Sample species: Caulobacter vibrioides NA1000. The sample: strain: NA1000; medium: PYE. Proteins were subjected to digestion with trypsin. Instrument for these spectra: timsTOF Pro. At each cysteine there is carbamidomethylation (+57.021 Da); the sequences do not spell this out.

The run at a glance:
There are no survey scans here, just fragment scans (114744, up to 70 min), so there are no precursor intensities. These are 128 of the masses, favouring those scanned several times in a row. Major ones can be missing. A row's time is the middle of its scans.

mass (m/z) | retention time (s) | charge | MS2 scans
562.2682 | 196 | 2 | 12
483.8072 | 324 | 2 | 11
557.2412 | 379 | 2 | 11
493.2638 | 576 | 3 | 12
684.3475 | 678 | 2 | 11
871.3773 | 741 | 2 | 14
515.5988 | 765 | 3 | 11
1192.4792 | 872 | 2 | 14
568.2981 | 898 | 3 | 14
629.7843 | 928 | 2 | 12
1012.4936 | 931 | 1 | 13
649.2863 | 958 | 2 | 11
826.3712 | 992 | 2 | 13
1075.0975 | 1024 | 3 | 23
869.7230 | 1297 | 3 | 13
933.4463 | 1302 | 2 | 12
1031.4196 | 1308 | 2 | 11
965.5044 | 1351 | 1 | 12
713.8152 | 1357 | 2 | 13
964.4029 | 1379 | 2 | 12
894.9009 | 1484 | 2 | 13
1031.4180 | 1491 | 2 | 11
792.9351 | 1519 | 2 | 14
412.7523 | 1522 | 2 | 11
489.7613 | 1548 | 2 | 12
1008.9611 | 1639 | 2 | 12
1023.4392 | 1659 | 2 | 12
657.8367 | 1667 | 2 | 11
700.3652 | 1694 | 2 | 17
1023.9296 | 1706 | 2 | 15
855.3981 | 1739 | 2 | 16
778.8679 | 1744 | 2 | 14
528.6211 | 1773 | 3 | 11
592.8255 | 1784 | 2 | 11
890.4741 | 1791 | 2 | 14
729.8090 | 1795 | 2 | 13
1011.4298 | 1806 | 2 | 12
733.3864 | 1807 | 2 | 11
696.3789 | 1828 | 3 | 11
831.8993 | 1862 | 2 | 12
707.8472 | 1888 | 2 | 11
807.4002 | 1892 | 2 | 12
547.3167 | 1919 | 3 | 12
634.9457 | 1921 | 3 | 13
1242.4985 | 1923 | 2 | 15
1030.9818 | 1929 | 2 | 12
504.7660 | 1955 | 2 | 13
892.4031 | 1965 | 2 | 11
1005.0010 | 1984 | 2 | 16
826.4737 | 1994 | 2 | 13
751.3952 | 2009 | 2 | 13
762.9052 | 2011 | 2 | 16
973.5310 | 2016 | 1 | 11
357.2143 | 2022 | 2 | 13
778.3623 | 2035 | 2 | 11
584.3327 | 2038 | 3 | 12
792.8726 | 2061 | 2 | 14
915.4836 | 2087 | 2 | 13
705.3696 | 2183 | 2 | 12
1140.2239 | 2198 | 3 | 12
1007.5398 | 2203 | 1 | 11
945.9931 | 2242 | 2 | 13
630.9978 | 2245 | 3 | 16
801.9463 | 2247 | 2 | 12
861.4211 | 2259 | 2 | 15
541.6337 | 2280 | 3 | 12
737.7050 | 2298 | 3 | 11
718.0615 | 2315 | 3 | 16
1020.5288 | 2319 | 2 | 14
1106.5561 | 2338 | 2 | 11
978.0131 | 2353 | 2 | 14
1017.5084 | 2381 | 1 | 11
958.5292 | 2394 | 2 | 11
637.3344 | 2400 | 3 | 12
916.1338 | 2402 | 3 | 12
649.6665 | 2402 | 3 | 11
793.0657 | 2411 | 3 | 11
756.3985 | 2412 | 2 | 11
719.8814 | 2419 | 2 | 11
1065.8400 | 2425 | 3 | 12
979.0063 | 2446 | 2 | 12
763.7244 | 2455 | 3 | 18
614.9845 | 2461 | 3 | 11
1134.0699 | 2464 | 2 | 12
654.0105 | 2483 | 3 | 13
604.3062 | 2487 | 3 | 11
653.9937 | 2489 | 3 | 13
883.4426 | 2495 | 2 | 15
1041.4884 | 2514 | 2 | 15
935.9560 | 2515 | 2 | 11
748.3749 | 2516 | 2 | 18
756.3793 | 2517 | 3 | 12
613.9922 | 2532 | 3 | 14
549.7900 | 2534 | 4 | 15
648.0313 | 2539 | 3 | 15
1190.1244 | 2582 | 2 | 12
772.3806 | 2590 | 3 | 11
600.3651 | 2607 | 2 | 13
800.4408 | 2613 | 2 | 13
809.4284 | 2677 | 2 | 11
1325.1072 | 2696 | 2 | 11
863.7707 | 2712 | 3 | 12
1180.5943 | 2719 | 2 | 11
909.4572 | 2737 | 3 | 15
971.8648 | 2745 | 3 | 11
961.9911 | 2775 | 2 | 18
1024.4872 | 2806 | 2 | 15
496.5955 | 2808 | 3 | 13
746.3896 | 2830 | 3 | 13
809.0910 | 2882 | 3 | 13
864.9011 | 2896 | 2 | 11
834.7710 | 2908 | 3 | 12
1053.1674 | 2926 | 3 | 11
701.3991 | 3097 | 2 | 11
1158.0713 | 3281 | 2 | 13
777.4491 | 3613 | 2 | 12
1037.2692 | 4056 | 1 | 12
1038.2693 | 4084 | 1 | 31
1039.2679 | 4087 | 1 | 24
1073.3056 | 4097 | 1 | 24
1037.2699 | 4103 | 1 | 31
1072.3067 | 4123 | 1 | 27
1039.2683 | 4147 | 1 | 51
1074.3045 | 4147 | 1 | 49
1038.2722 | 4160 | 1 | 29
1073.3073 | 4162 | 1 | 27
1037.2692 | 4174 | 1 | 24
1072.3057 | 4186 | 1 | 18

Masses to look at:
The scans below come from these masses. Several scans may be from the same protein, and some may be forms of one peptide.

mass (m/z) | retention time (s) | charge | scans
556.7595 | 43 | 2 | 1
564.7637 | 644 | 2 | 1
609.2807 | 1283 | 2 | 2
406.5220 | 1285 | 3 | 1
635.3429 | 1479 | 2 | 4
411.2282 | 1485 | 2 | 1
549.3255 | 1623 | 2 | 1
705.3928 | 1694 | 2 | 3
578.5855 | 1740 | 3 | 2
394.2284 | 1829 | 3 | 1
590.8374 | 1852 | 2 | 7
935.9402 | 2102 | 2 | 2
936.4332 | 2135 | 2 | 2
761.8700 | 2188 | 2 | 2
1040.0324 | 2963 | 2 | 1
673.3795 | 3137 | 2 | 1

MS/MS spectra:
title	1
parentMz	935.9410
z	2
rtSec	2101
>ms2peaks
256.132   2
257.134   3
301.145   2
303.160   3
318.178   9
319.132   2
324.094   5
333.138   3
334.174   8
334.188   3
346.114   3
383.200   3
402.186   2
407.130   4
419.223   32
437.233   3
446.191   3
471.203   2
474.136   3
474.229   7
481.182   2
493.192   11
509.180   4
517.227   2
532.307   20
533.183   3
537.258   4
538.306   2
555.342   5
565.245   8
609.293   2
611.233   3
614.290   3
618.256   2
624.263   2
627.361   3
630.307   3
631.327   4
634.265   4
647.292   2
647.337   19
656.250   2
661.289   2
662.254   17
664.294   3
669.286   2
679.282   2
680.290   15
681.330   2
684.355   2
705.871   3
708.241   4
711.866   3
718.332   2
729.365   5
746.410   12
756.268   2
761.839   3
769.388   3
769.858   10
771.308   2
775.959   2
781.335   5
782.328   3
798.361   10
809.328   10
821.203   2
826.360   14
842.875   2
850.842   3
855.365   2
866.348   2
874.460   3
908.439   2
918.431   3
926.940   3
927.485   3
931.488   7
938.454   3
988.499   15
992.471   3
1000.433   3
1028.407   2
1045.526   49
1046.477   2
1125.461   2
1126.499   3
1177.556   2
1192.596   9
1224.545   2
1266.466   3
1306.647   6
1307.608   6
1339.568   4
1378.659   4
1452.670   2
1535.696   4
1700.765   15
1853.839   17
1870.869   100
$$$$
Likeliest peptide: GLYCANFGGGQVDITNGK, 99%
Protein: Zn-dependent protease TldD (CCNA_03522, A0A0H3CDI5)
Assigned peaks: 318.178 = y3 | 419.223 = y4 | 532.307 = y5 | 647.337 = y6 | 746.410 = y7 | 874.460 = y8 | 931.488 = y9 | 988.499 = y10 | 1045.526 = y11 | 1192.596 = y12 | 1306.647 = y13 | 1700.765 = y16 | 334.174 = b3 | 565.245 = b5 | 679.282 = b6 | 826.360 = b7 | 1125.461 = b11 | 1224.545 = b12 | 1339.568 = b13 | 1452.670 = b14 | 301.145 = y3-NH3 | 630.307 = y6-NH3 | 729.365 = y7-NH3 | 661.289 = b6-H2O | 662.254 = b6-NH3 | 809.328 = b7-NH3 | 866.348 = b8-NH3 | 1535.696 = b15-H2O | 798.361 = a7 | 926.940 = p-H2O 2+ | 1870.869 = p | 509.180 = int YCAN

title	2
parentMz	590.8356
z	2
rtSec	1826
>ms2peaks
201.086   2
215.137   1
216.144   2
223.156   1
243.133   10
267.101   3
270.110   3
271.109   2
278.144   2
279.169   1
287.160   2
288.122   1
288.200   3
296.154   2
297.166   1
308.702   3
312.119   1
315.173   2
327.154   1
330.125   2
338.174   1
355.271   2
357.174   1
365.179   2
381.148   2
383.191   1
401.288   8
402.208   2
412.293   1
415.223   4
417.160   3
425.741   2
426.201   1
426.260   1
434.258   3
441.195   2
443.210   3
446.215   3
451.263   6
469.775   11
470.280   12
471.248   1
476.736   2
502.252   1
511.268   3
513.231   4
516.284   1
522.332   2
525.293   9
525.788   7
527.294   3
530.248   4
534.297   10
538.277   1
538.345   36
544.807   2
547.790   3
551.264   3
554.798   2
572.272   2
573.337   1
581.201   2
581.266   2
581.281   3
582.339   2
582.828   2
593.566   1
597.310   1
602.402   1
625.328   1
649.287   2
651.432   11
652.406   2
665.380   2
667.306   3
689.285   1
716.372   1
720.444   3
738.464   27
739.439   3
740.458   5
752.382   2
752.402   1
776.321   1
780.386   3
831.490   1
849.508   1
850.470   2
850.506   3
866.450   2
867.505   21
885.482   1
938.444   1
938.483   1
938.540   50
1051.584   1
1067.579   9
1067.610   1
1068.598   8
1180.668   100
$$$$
Likeliest peptide: LEAESIHILR, 99%
Protein: Sulfate adenylyltransferase subunit 2 (cysD, Q9A881)
Assigned peaks: 288.200 = y2 | 401.288 = y3 | 538.345 = y4 | 651.432 = y5 | 738.464 = y6 | 867.505 = y7 | 434.258 = y7 2+ | 938.540 = y8 | 469.775 = y8 2+ | 1067.579 = y9 | 534.297 = y9 2+ | 243.133 = b2 | 443.210 = b4 | 530.248 = b5 | 780.386 = b7 | 720.444 = y6-H2O | 849.508 = y7-H2O | 850.470 = y7-NH3 | 425.741 = y7-NH3 2+ | 525.293 = y9-H2O 2+ | 525.788 = y9-NH3 2+ | 625.328 = b6-H2O | 215.137 = a2 | 502.252 = a5 | 1180.668 = p | 201.086 = int EA | 270.110 = int AES-H2O | 288.122 = int AES | 417.160 = int EAES | 451.263 = int SIHI | 470.280 = y8 2+ isotope

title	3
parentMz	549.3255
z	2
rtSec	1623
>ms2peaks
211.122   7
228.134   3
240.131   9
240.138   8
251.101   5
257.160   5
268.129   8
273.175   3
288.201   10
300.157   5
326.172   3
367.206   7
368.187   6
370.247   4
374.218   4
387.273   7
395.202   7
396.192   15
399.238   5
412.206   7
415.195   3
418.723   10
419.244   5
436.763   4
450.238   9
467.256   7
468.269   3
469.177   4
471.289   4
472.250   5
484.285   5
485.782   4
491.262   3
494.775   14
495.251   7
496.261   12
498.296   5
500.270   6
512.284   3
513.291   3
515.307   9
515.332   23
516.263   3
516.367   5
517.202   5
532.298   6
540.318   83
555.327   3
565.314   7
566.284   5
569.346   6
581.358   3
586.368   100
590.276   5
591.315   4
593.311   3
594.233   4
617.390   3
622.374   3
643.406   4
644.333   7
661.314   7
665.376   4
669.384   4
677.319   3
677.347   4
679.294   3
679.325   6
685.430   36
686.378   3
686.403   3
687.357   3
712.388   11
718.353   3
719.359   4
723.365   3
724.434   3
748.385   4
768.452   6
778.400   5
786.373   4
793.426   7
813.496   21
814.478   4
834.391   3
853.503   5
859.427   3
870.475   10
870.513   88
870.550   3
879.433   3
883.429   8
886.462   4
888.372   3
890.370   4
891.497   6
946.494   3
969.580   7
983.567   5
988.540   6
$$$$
Likeliest peptide: QVGQVAQVLR, 99%
Protein: RarD family membrane permease (CCNA_00254, A0A0H3C451)
Assigned peaks: 288.201 = y2 | 387.273 = y3 | 515.332 = y4 | 586.368 = y5 | 685.430 = y6 | 813.496 = y7 | 870.513 = y8 | 969.580 = y9 | 228.134 = b2 | 512.284 = b5 | 370.247 = y3-NH3 | 498.296 = y4-NH3 | 569.346 = y5-NH3 | 853.503 = y8-NH3 | 268.129 = b3-NH3 | 395.202 = b4-H2O | 396.192 = b4-NH3 | 495.251 = b5-NH3 | 565.314 = b6-H2O | 566.284 = b6-NH3 | 793.426 = b8-NH3 | 257.160 = a3 | 484.285 = a5 | 540.318 = p-H2O 2+

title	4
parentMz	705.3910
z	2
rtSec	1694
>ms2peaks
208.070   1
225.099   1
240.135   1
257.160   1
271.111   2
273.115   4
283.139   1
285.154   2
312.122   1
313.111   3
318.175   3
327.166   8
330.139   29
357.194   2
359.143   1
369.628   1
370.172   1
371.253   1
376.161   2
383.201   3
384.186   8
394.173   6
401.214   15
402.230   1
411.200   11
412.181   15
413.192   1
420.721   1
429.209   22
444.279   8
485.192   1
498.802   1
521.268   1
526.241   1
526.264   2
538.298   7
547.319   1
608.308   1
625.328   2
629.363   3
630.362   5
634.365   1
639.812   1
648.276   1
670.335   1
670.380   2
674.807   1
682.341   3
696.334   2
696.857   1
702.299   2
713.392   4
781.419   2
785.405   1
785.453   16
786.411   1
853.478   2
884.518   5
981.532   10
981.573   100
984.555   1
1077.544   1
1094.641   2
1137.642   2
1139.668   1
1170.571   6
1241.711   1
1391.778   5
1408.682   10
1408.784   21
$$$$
Likeliest peptide: SGQGVPVGVGQPSLK, 99%
Protein: Zn-dependent protease TldD (CCNA_03522, A0A0H3CDI5)
Assigned peaks: 444.279 = y4 | 629.363 = y6 | 785.453 = y8 | 884.518 = y9 | 981.573 = y10 | 1137.642 = y12 | 273.115 = b3 | 330.139 = b4 | 429.209 = b5 | 526.264 = b6 | 625.328 = b7 | 682.341 = b8 | 781.419 = b9 | 313.111 = b4-NH3 | 411.200 = b5-H2O | 412.181 = b5-NH3 | 608.308 = b7-NH3 | 401.214 = a5 | 283.139 = int GQP | 285.154 = int QGV | 370.172 = int GQPS | 538.298 = int PVGVGQ

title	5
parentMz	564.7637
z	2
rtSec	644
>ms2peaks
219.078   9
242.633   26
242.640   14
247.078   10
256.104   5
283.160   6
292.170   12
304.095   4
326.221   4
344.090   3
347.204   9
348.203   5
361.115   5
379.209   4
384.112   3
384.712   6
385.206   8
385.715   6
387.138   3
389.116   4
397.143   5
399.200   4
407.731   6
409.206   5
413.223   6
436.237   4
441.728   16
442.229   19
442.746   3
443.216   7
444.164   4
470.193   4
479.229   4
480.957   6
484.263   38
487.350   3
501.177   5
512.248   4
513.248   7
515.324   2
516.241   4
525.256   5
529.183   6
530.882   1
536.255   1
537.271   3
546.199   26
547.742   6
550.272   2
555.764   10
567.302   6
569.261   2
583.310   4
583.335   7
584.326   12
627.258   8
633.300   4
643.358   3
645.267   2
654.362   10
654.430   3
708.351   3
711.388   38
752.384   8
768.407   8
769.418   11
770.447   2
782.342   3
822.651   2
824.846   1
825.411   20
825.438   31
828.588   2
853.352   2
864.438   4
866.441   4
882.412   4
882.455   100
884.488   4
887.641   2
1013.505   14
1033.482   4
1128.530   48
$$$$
Likeliest peptide: DMGGGGAVHATR, 99%
Protein: Uncharacterized protein (CCNA_03199, A0A0H3CE77)
Assigned peaks: 347.204 = y3 | 484.263 = y4 | 583.335 = y5 | 654.362 = y6 | 711.388 = y7 | 768.407 = y8 | 384.712 = y8 2+ | 825.438 = y9 | 413.223 = y9 2+ | 882.455 = y10 | 441.728 = y10 2+ | 1013.505 = y11 | 247.078 = b2 | 304.095 = b3 | 361.115 = b4 | 546.199 = b7 | 645.267 = b8 | 853.352 = b10 | 864.438 = y10-H2O | 627.258 = b8-H2O | 219.078 = a2 | 555.764 = p-H2O 2+ | 1128.530 = p | 379.209 = int AVHA

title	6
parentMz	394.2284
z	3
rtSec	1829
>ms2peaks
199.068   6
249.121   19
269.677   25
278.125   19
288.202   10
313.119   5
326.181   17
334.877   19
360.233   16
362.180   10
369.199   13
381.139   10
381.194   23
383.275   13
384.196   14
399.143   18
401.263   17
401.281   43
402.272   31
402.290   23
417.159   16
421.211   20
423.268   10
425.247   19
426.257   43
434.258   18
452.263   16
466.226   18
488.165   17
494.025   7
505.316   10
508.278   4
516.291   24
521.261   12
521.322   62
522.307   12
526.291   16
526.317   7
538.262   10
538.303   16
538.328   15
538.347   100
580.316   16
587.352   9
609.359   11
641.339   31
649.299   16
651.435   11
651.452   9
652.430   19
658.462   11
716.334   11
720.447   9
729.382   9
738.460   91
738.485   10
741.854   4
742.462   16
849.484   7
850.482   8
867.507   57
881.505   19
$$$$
Same neutral mass as scan 2, at another charge and at about the same time. Shared peaks include scan 2's y2, y3, y4, y5, y6, y7 and y7 2+.
Likeliest peptide: LEAESIHILR, 99%
Protein: Sulfate adenylyltransferase subunit 2 (cysD, Q9A881)
Assigned peaks: 288.202 = y2 | 401.281 = y3 | 538.347 = y4 | 269.677 = y4 2+ | 651.435 = y5 | 738.460 = y6 | 867.507 = y7 | 434.258 = y7 2+ | 383.275 = y3-H2O | 521.322 = y4-NH3 | 720.447 = y6-H2O | 849.484 = y7-H2O | 850.482 = y7-NH3 | 425.247 = y7-H2O 2+ | 417.159 = int EAES

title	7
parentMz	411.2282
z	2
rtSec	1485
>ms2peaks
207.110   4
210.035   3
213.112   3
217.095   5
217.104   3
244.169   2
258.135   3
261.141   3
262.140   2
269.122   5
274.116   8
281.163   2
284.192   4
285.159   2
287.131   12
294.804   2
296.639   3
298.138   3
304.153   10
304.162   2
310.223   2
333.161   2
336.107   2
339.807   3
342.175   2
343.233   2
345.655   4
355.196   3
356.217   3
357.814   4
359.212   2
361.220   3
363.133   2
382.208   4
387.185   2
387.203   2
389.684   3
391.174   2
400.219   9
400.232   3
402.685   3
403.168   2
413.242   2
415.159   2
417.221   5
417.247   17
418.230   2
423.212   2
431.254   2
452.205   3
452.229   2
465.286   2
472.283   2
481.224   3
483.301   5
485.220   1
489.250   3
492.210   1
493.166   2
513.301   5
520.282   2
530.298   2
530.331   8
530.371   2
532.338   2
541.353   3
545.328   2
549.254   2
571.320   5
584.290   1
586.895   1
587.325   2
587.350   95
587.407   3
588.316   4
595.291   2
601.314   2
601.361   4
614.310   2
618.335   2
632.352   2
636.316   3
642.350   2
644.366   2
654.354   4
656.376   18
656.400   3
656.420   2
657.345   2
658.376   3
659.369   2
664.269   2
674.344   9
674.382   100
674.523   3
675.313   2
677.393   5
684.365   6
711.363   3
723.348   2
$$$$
Likeliest peptide: FSGIIER, 99%
Protein: Riboflavin synthase (CCNA_00930, A0A0H3C6P4)
Assigned peaks: 304.162 = y2 | 417.247 = y3 | 530.331 = y4 | 587.350 = y5 | 674.382 = y6 | 287.131 = y2-NH3 | 400.219 = y3-NH3 | 513.301 = y4-NH3 | 656.376 = y6-H2O | 217.095 = b2-H2O | 274.116 = b3-H2O | 387.203 = b4-H2O | 207.110 = a2 | 356.217 = int IIE | 413.242 = int GIIE

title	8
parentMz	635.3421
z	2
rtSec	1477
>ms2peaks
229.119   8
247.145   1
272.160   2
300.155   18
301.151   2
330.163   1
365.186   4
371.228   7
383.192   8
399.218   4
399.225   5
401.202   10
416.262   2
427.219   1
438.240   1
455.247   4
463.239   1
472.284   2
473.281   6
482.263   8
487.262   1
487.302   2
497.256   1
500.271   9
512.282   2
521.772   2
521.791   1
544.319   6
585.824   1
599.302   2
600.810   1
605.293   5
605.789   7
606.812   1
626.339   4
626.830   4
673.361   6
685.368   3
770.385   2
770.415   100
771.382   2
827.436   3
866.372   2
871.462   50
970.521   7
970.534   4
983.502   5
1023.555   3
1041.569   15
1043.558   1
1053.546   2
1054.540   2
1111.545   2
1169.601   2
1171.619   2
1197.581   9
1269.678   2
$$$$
Likeliest peptide: VEAVTPEAGGALR, 99%
Protein: Riboflavin synthase (CCNA_00930, A0A0H3C6P4)
Assigned peaks: 416.262 = y4 | 473.281 = y5 | 544.319 = y6 | 673.361 = y7 | 770.415 = y8 | 871.462 = y9 | 970.534 = y10 | 1041.569 = y11 | 229.119 = b2 | 300.155 = b3 | 399.225 = b4 | 500.271 = b5 | 1023.555 = y11-H2O | 512.282 = y11-H2O 2+ | 482.263 = b5-H2O | 272.160 = a3 | 371.228 = a4 | 626.339 = p-H2O 2+ | 626.830 = p-NH3 2+ | 1269.678 = p | 401.202 = int EAVT | 427.219 = int VTPE

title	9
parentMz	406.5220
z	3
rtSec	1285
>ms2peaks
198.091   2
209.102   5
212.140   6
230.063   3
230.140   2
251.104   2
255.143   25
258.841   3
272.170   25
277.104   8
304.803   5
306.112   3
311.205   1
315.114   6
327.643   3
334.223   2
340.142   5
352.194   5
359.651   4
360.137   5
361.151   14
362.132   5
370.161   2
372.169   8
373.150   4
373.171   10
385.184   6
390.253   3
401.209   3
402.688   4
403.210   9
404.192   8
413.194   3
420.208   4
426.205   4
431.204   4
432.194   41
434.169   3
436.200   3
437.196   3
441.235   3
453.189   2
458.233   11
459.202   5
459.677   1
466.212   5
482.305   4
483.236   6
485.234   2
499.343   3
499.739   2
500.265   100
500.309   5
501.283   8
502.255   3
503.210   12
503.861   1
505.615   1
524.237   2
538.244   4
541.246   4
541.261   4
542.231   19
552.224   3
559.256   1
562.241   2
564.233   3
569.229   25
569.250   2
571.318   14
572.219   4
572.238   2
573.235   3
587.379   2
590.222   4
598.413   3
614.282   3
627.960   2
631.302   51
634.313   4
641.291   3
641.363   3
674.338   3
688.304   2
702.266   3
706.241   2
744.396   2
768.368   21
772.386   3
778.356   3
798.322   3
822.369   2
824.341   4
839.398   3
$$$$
Likeliest peptide: QSYAHMPMPR, 99%
Protein: Zn-dependent protease TldD (CCNA_03522, A0A0H3CDI5)
Assigned peaks: 272.170 = y2 | 403.210 = y3 | 500.265 = y4 | 631.302 = y5 | 768.368 = y6 | 839.398 = y7 | 420.208 = y7 2+ | 359.651 = b6 2+ | 255.143 = y2-NH3 | 483.236 = y4-NH3 | 614.282 = y5-NH3 | 822.369 = y7-NH3 | 361.151 = b3-H2O | 362.132 = b3-NH3 | 569.250 = b5-H2O | 798.322 = b7-NH3 | 209.102 = int AH | 251.104 = int SY | 340.142 = int AHM | 360.137 = int MPM | 437.196 = int AHMP

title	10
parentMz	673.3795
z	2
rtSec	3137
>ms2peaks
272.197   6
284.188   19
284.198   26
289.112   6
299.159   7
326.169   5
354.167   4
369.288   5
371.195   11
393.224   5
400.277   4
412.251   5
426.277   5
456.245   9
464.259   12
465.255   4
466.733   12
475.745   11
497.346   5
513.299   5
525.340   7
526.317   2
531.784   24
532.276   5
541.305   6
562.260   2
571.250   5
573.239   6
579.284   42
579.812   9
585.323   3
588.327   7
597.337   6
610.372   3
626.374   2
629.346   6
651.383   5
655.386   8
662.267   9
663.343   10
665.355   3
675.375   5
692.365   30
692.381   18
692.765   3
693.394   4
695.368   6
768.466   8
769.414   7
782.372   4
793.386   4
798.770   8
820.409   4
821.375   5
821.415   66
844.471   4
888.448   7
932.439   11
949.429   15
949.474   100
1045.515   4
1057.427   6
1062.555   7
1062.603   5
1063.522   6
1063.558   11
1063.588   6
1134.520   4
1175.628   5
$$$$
Likeliest peptide: VALLQEIDAFAR, 99%
Protein: Zn-dependent protease TldD (CCNA_03522, A0A0H3CDI5)
Assigned peaks: 393.224 = y3 | 464.259 = y4 | 579.284 = y5 | 692.365 = y6 | 821.415 = y7 | 949.474 = y8 | 1062.555 = y9 | 531.784 = y9 2+ | 1175.628 = y10 | 588.327 = y10 2+ | 284.198 = b3 | 525.340 = b5 | 562.260 = y5-NH3 | 932.439 = y8-NH3 | 466.733 = y8-NH3 2+ | 1045.515 = y9-NH3 | 579.812 = y10-NH3 2+ | 497.346 = a5 | 371.195 = int LQE

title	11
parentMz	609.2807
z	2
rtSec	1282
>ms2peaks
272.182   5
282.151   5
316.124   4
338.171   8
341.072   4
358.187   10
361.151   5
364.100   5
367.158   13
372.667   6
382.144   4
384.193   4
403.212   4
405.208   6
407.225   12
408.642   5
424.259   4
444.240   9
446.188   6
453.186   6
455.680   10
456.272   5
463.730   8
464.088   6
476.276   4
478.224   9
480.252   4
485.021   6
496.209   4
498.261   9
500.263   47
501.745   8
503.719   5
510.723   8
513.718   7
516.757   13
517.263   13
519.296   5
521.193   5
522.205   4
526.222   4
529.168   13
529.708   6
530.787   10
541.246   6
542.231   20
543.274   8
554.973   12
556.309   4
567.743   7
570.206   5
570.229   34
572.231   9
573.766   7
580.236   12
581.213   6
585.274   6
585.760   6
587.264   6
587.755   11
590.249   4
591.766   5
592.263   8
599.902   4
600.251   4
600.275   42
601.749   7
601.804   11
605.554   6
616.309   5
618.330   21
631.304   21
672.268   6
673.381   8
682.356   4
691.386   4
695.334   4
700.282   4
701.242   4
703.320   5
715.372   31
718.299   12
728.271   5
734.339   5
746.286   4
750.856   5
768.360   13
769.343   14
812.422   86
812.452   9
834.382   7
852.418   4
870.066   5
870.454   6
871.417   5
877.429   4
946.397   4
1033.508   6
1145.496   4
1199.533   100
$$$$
The same neutral mass as scan 9, at another charge and at about the same time. Recurring here: scan 9's y3, y4, y5 and y6.
Likeliest peptide: QSYAHMPMPR, 99%
Protein: Zn-dependent protease TldD (CCNA_03522, A0A0H3CDI5)
Assigned peaks: 403.212 = y3 | 500.263 = y4 | 631.304 = y5 | 768.360 = y6 | 501.745 = y8 2+ | 587.264 = b5 | 718.299 = b6 | 946.397 = b8 | 361.151 = b3-H2O | 570.229 = b5-NH3 | 700.282 = b6-H2O | 513.718 = b9-NH3 2+ | 600.275 = p-H2O 2+

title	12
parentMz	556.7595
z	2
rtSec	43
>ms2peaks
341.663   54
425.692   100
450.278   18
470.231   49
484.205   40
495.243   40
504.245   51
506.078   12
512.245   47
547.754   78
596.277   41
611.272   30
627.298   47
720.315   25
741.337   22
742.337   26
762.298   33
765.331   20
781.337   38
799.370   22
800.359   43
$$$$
Likeliest peptide: unassigned

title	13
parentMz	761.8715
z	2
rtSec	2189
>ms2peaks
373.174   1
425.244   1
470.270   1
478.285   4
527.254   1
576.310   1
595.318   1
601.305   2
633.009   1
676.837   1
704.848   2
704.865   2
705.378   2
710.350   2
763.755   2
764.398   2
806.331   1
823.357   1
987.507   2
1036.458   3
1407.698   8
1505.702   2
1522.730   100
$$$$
Likeliest peptide: DGALIMVDDDRFR, 90%
Protein: Sulfate adenylyltransferase subunit 2 (cysD, Q9A881)
Assigned peaks: 478.285 = y3 | 823.357 = y6 | 1407.698 = y12 | 470.270 = b5 | 601.305 = b6 | 806.331 = y6-NH3 | 1036.458 = y8-NH3 | 1522.730 = p

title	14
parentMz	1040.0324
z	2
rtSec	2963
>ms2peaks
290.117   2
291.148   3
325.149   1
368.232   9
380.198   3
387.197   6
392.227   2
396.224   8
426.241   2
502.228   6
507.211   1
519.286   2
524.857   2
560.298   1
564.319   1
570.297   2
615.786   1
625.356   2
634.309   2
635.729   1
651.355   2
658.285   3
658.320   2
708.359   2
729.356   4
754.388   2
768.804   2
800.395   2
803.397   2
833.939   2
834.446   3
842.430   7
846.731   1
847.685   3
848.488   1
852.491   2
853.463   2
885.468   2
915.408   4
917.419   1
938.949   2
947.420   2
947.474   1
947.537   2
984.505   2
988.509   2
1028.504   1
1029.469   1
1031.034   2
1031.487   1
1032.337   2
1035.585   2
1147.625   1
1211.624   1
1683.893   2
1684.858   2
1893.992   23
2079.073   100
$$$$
Likeliest peptide: NAPIPASSLSILDAAGVDPDR, 99%
Protein: Zn-dependent protease TldD (CCNA_03522, A0A0H3CDI5)
Assigned peaks: 387.197 = y3 | 502.228 = y4 | 658.320 = y6 | 729.356 = y7 | 800.395 = y8 | 915.408 = y9 | 1028.504 = y10 | 842.430 = y17 2+ | 1893.992 = y19 | 396.224 = b4 | 564.319 = b6 | 651.355 = b7 | 634.309 = b7-NH3 | 834.446 = b9-NH3 | 1147.625 = b12-NH3 | 368.232 = a4 | 1031.034 = p-H2O 2+ | 2079.073 = p

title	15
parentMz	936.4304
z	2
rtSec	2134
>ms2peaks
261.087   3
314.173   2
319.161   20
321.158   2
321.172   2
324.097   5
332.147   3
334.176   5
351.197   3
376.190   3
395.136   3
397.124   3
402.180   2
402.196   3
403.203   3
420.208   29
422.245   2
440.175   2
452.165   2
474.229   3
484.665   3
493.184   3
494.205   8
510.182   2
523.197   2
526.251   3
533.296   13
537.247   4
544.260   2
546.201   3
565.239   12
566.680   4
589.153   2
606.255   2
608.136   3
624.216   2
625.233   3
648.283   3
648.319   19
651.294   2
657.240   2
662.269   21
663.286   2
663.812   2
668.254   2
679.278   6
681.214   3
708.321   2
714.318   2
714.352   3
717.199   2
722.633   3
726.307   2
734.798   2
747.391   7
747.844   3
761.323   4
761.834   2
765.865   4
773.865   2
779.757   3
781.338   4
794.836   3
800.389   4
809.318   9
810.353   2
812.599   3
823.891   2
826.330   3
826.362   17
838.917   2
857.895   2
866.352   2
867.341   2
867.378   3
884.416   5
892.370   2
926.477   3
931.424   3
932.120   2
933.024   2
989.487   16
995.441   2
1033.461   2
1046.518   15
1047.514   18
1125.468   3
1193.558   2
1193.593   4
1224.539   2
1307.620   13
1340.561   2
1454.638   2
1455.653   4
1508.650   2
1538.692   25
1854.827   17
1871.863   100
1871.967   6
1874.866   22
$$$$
Relative to scan 1, this peptide measures about 0.98 Da heavier. Shared peaks include that scan's b3, b5, b6, b7, b11 and b12. Moved by the same mass: scan 1's y3 to 319.161, y4 to 420.208, y5 to 533.296, y6 to 648.319, y7 to 747.391.
Likeliest peptide: GLYCANFGGGQVDITN[Deamidated]GK, 95%
Protein: Zn-dependent protease TldD (CCNA_03522, A0A0H3CDI5)
Assigned peaks: 319.161 = y3 | 420.208 = y4 | 533.296 = y5 | 648.319 = y6 | 747.391 = y7 | 989.487 = y10 | 1046.518 = y11 | 1193.593 = y12 | 1307.620 = y13 | 1538.692 = y15 | 334.176 = b3 | 494.205 = b4 | 565.239 = b5 | 679.278 = b6 | 826.362 = b7 | 1125.468 = b11 | 1224.539 = b12 | 402.196 = y4-H2O | 761.323 = y15-NH3 2+ | 662.269 = b6-NH3 | 809.318 = b7-NH3 | 866.352 = b8-NH3 | 537.247 = a5 | 651.294 = a6 | 1871.863 = p | 395.136 = int YCA | 493.184 = int CANF | 1047.514 = y11 isotope

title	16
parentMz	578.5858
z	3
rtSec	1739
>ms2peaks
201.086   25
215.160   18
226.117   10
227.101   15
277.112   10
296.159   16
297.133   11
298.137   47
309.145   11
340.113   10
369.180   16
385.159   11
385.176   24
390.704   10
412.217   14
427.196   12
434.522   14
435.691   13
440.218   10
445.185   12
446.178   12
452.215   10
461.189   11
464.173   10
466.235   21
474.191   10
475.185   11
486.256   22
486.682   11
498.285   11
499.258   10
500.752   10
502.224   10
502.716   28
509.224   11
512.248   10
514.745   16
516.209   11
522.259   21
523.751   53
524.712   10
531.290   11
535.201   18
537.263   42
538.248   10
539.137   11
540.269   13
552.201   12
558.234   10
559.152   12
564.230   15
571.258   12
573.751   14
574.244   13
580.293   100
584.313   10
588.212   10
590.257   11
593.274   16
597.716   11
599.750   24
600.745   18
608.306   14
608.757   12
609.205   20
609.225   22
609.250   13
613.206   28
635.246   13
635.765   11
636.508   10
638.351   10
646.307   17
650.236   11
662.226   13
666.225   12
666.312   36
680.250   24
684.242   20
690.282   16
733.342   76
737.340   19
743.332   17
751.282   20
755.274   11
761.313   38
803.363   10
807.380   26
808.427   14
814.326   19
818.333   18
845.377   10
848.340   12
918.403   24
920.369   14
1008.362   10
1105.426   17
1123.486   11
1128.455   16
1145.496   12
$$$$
Likeliest peptide: unidentified

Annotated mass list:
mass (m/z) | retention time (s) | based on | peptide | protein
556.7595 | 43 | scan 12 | no label | -
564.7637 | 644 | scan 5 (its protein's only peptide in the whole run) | DMGGGGAVHATR | Uncharacterized protein (A0A0H3CE77) (rests on one peptide)
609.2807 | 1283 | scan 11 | QSYAHMPMPR | Zn-dependent protease TldD (A0A0H3CDI5)
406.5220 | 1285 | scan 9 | QSYAHMPMPR | Zn-dependent protease TldD (A0A0H3CDI5)
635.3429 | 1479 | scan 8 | VEAVTPEAGGALR | Riboflavin synthase (A0A0H3C6P4)
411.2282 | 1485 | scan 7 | FSGIIER | Riboflavin synthase (A0A0H3C6P4)
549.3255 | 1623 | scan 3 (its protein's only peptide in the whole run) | QVGQVAQVLR | RarD family membrane permease (A0A0H3C451) (rests on one peptide)
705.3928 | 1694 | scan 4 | SGQGVPVGVGQPSLK | Zn-dependent protease TldD (A0A0H3CDI5)
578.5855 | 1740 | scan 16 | no label | -
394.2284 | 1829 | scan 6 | LEAESIHILR | cysD
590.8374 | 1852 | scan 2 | LEAESIHILR | cysD
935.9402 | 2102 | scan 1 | GLYCANFGGGQVDITNGK | Zn-dependent protease TldD (A0A0H3CDI5)
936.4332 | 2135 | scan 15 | GLYCANFGGGQVDITN[Deamidated]GK | Zn-dependent protease TldD (A0A0H3CDI5)
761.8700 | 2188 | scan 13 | DGALIMVDDDRFR | cysD
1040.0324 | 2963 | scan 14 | NAPIPASSLSILDAAGVDPDR | Zn-dependent protease TldD (A0A0H3CDI5)
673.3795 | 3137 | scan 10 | VALLQEIDAFAR | Zn-dependent protease TldD (A0A0H3CDI5)

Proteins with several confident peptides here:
- Scans 1, 4, 9, 10, 11, 14 and 15: 5 peptides of Zn-dependent protease TldD (CCNA_03522, A0A0H3CDI5). These scans cover residues 2-22, 135-146, 349-358, 381-398 and 453-467 of its 478 residues.
- Scans 2, 6 and 13: 2 peptides of Sulfate adenylyltransferase subunit 2 (cysD, Q9A881). These scans cover residues 21-30 and 229-241 of its 311 residues.
- Scans 7 and 8: 2 peptides of Riboflavin synthase (CCNA_00930, A0A0H3C6P4). These scans cover residues 2-8 and 12-24 of its 205 residues.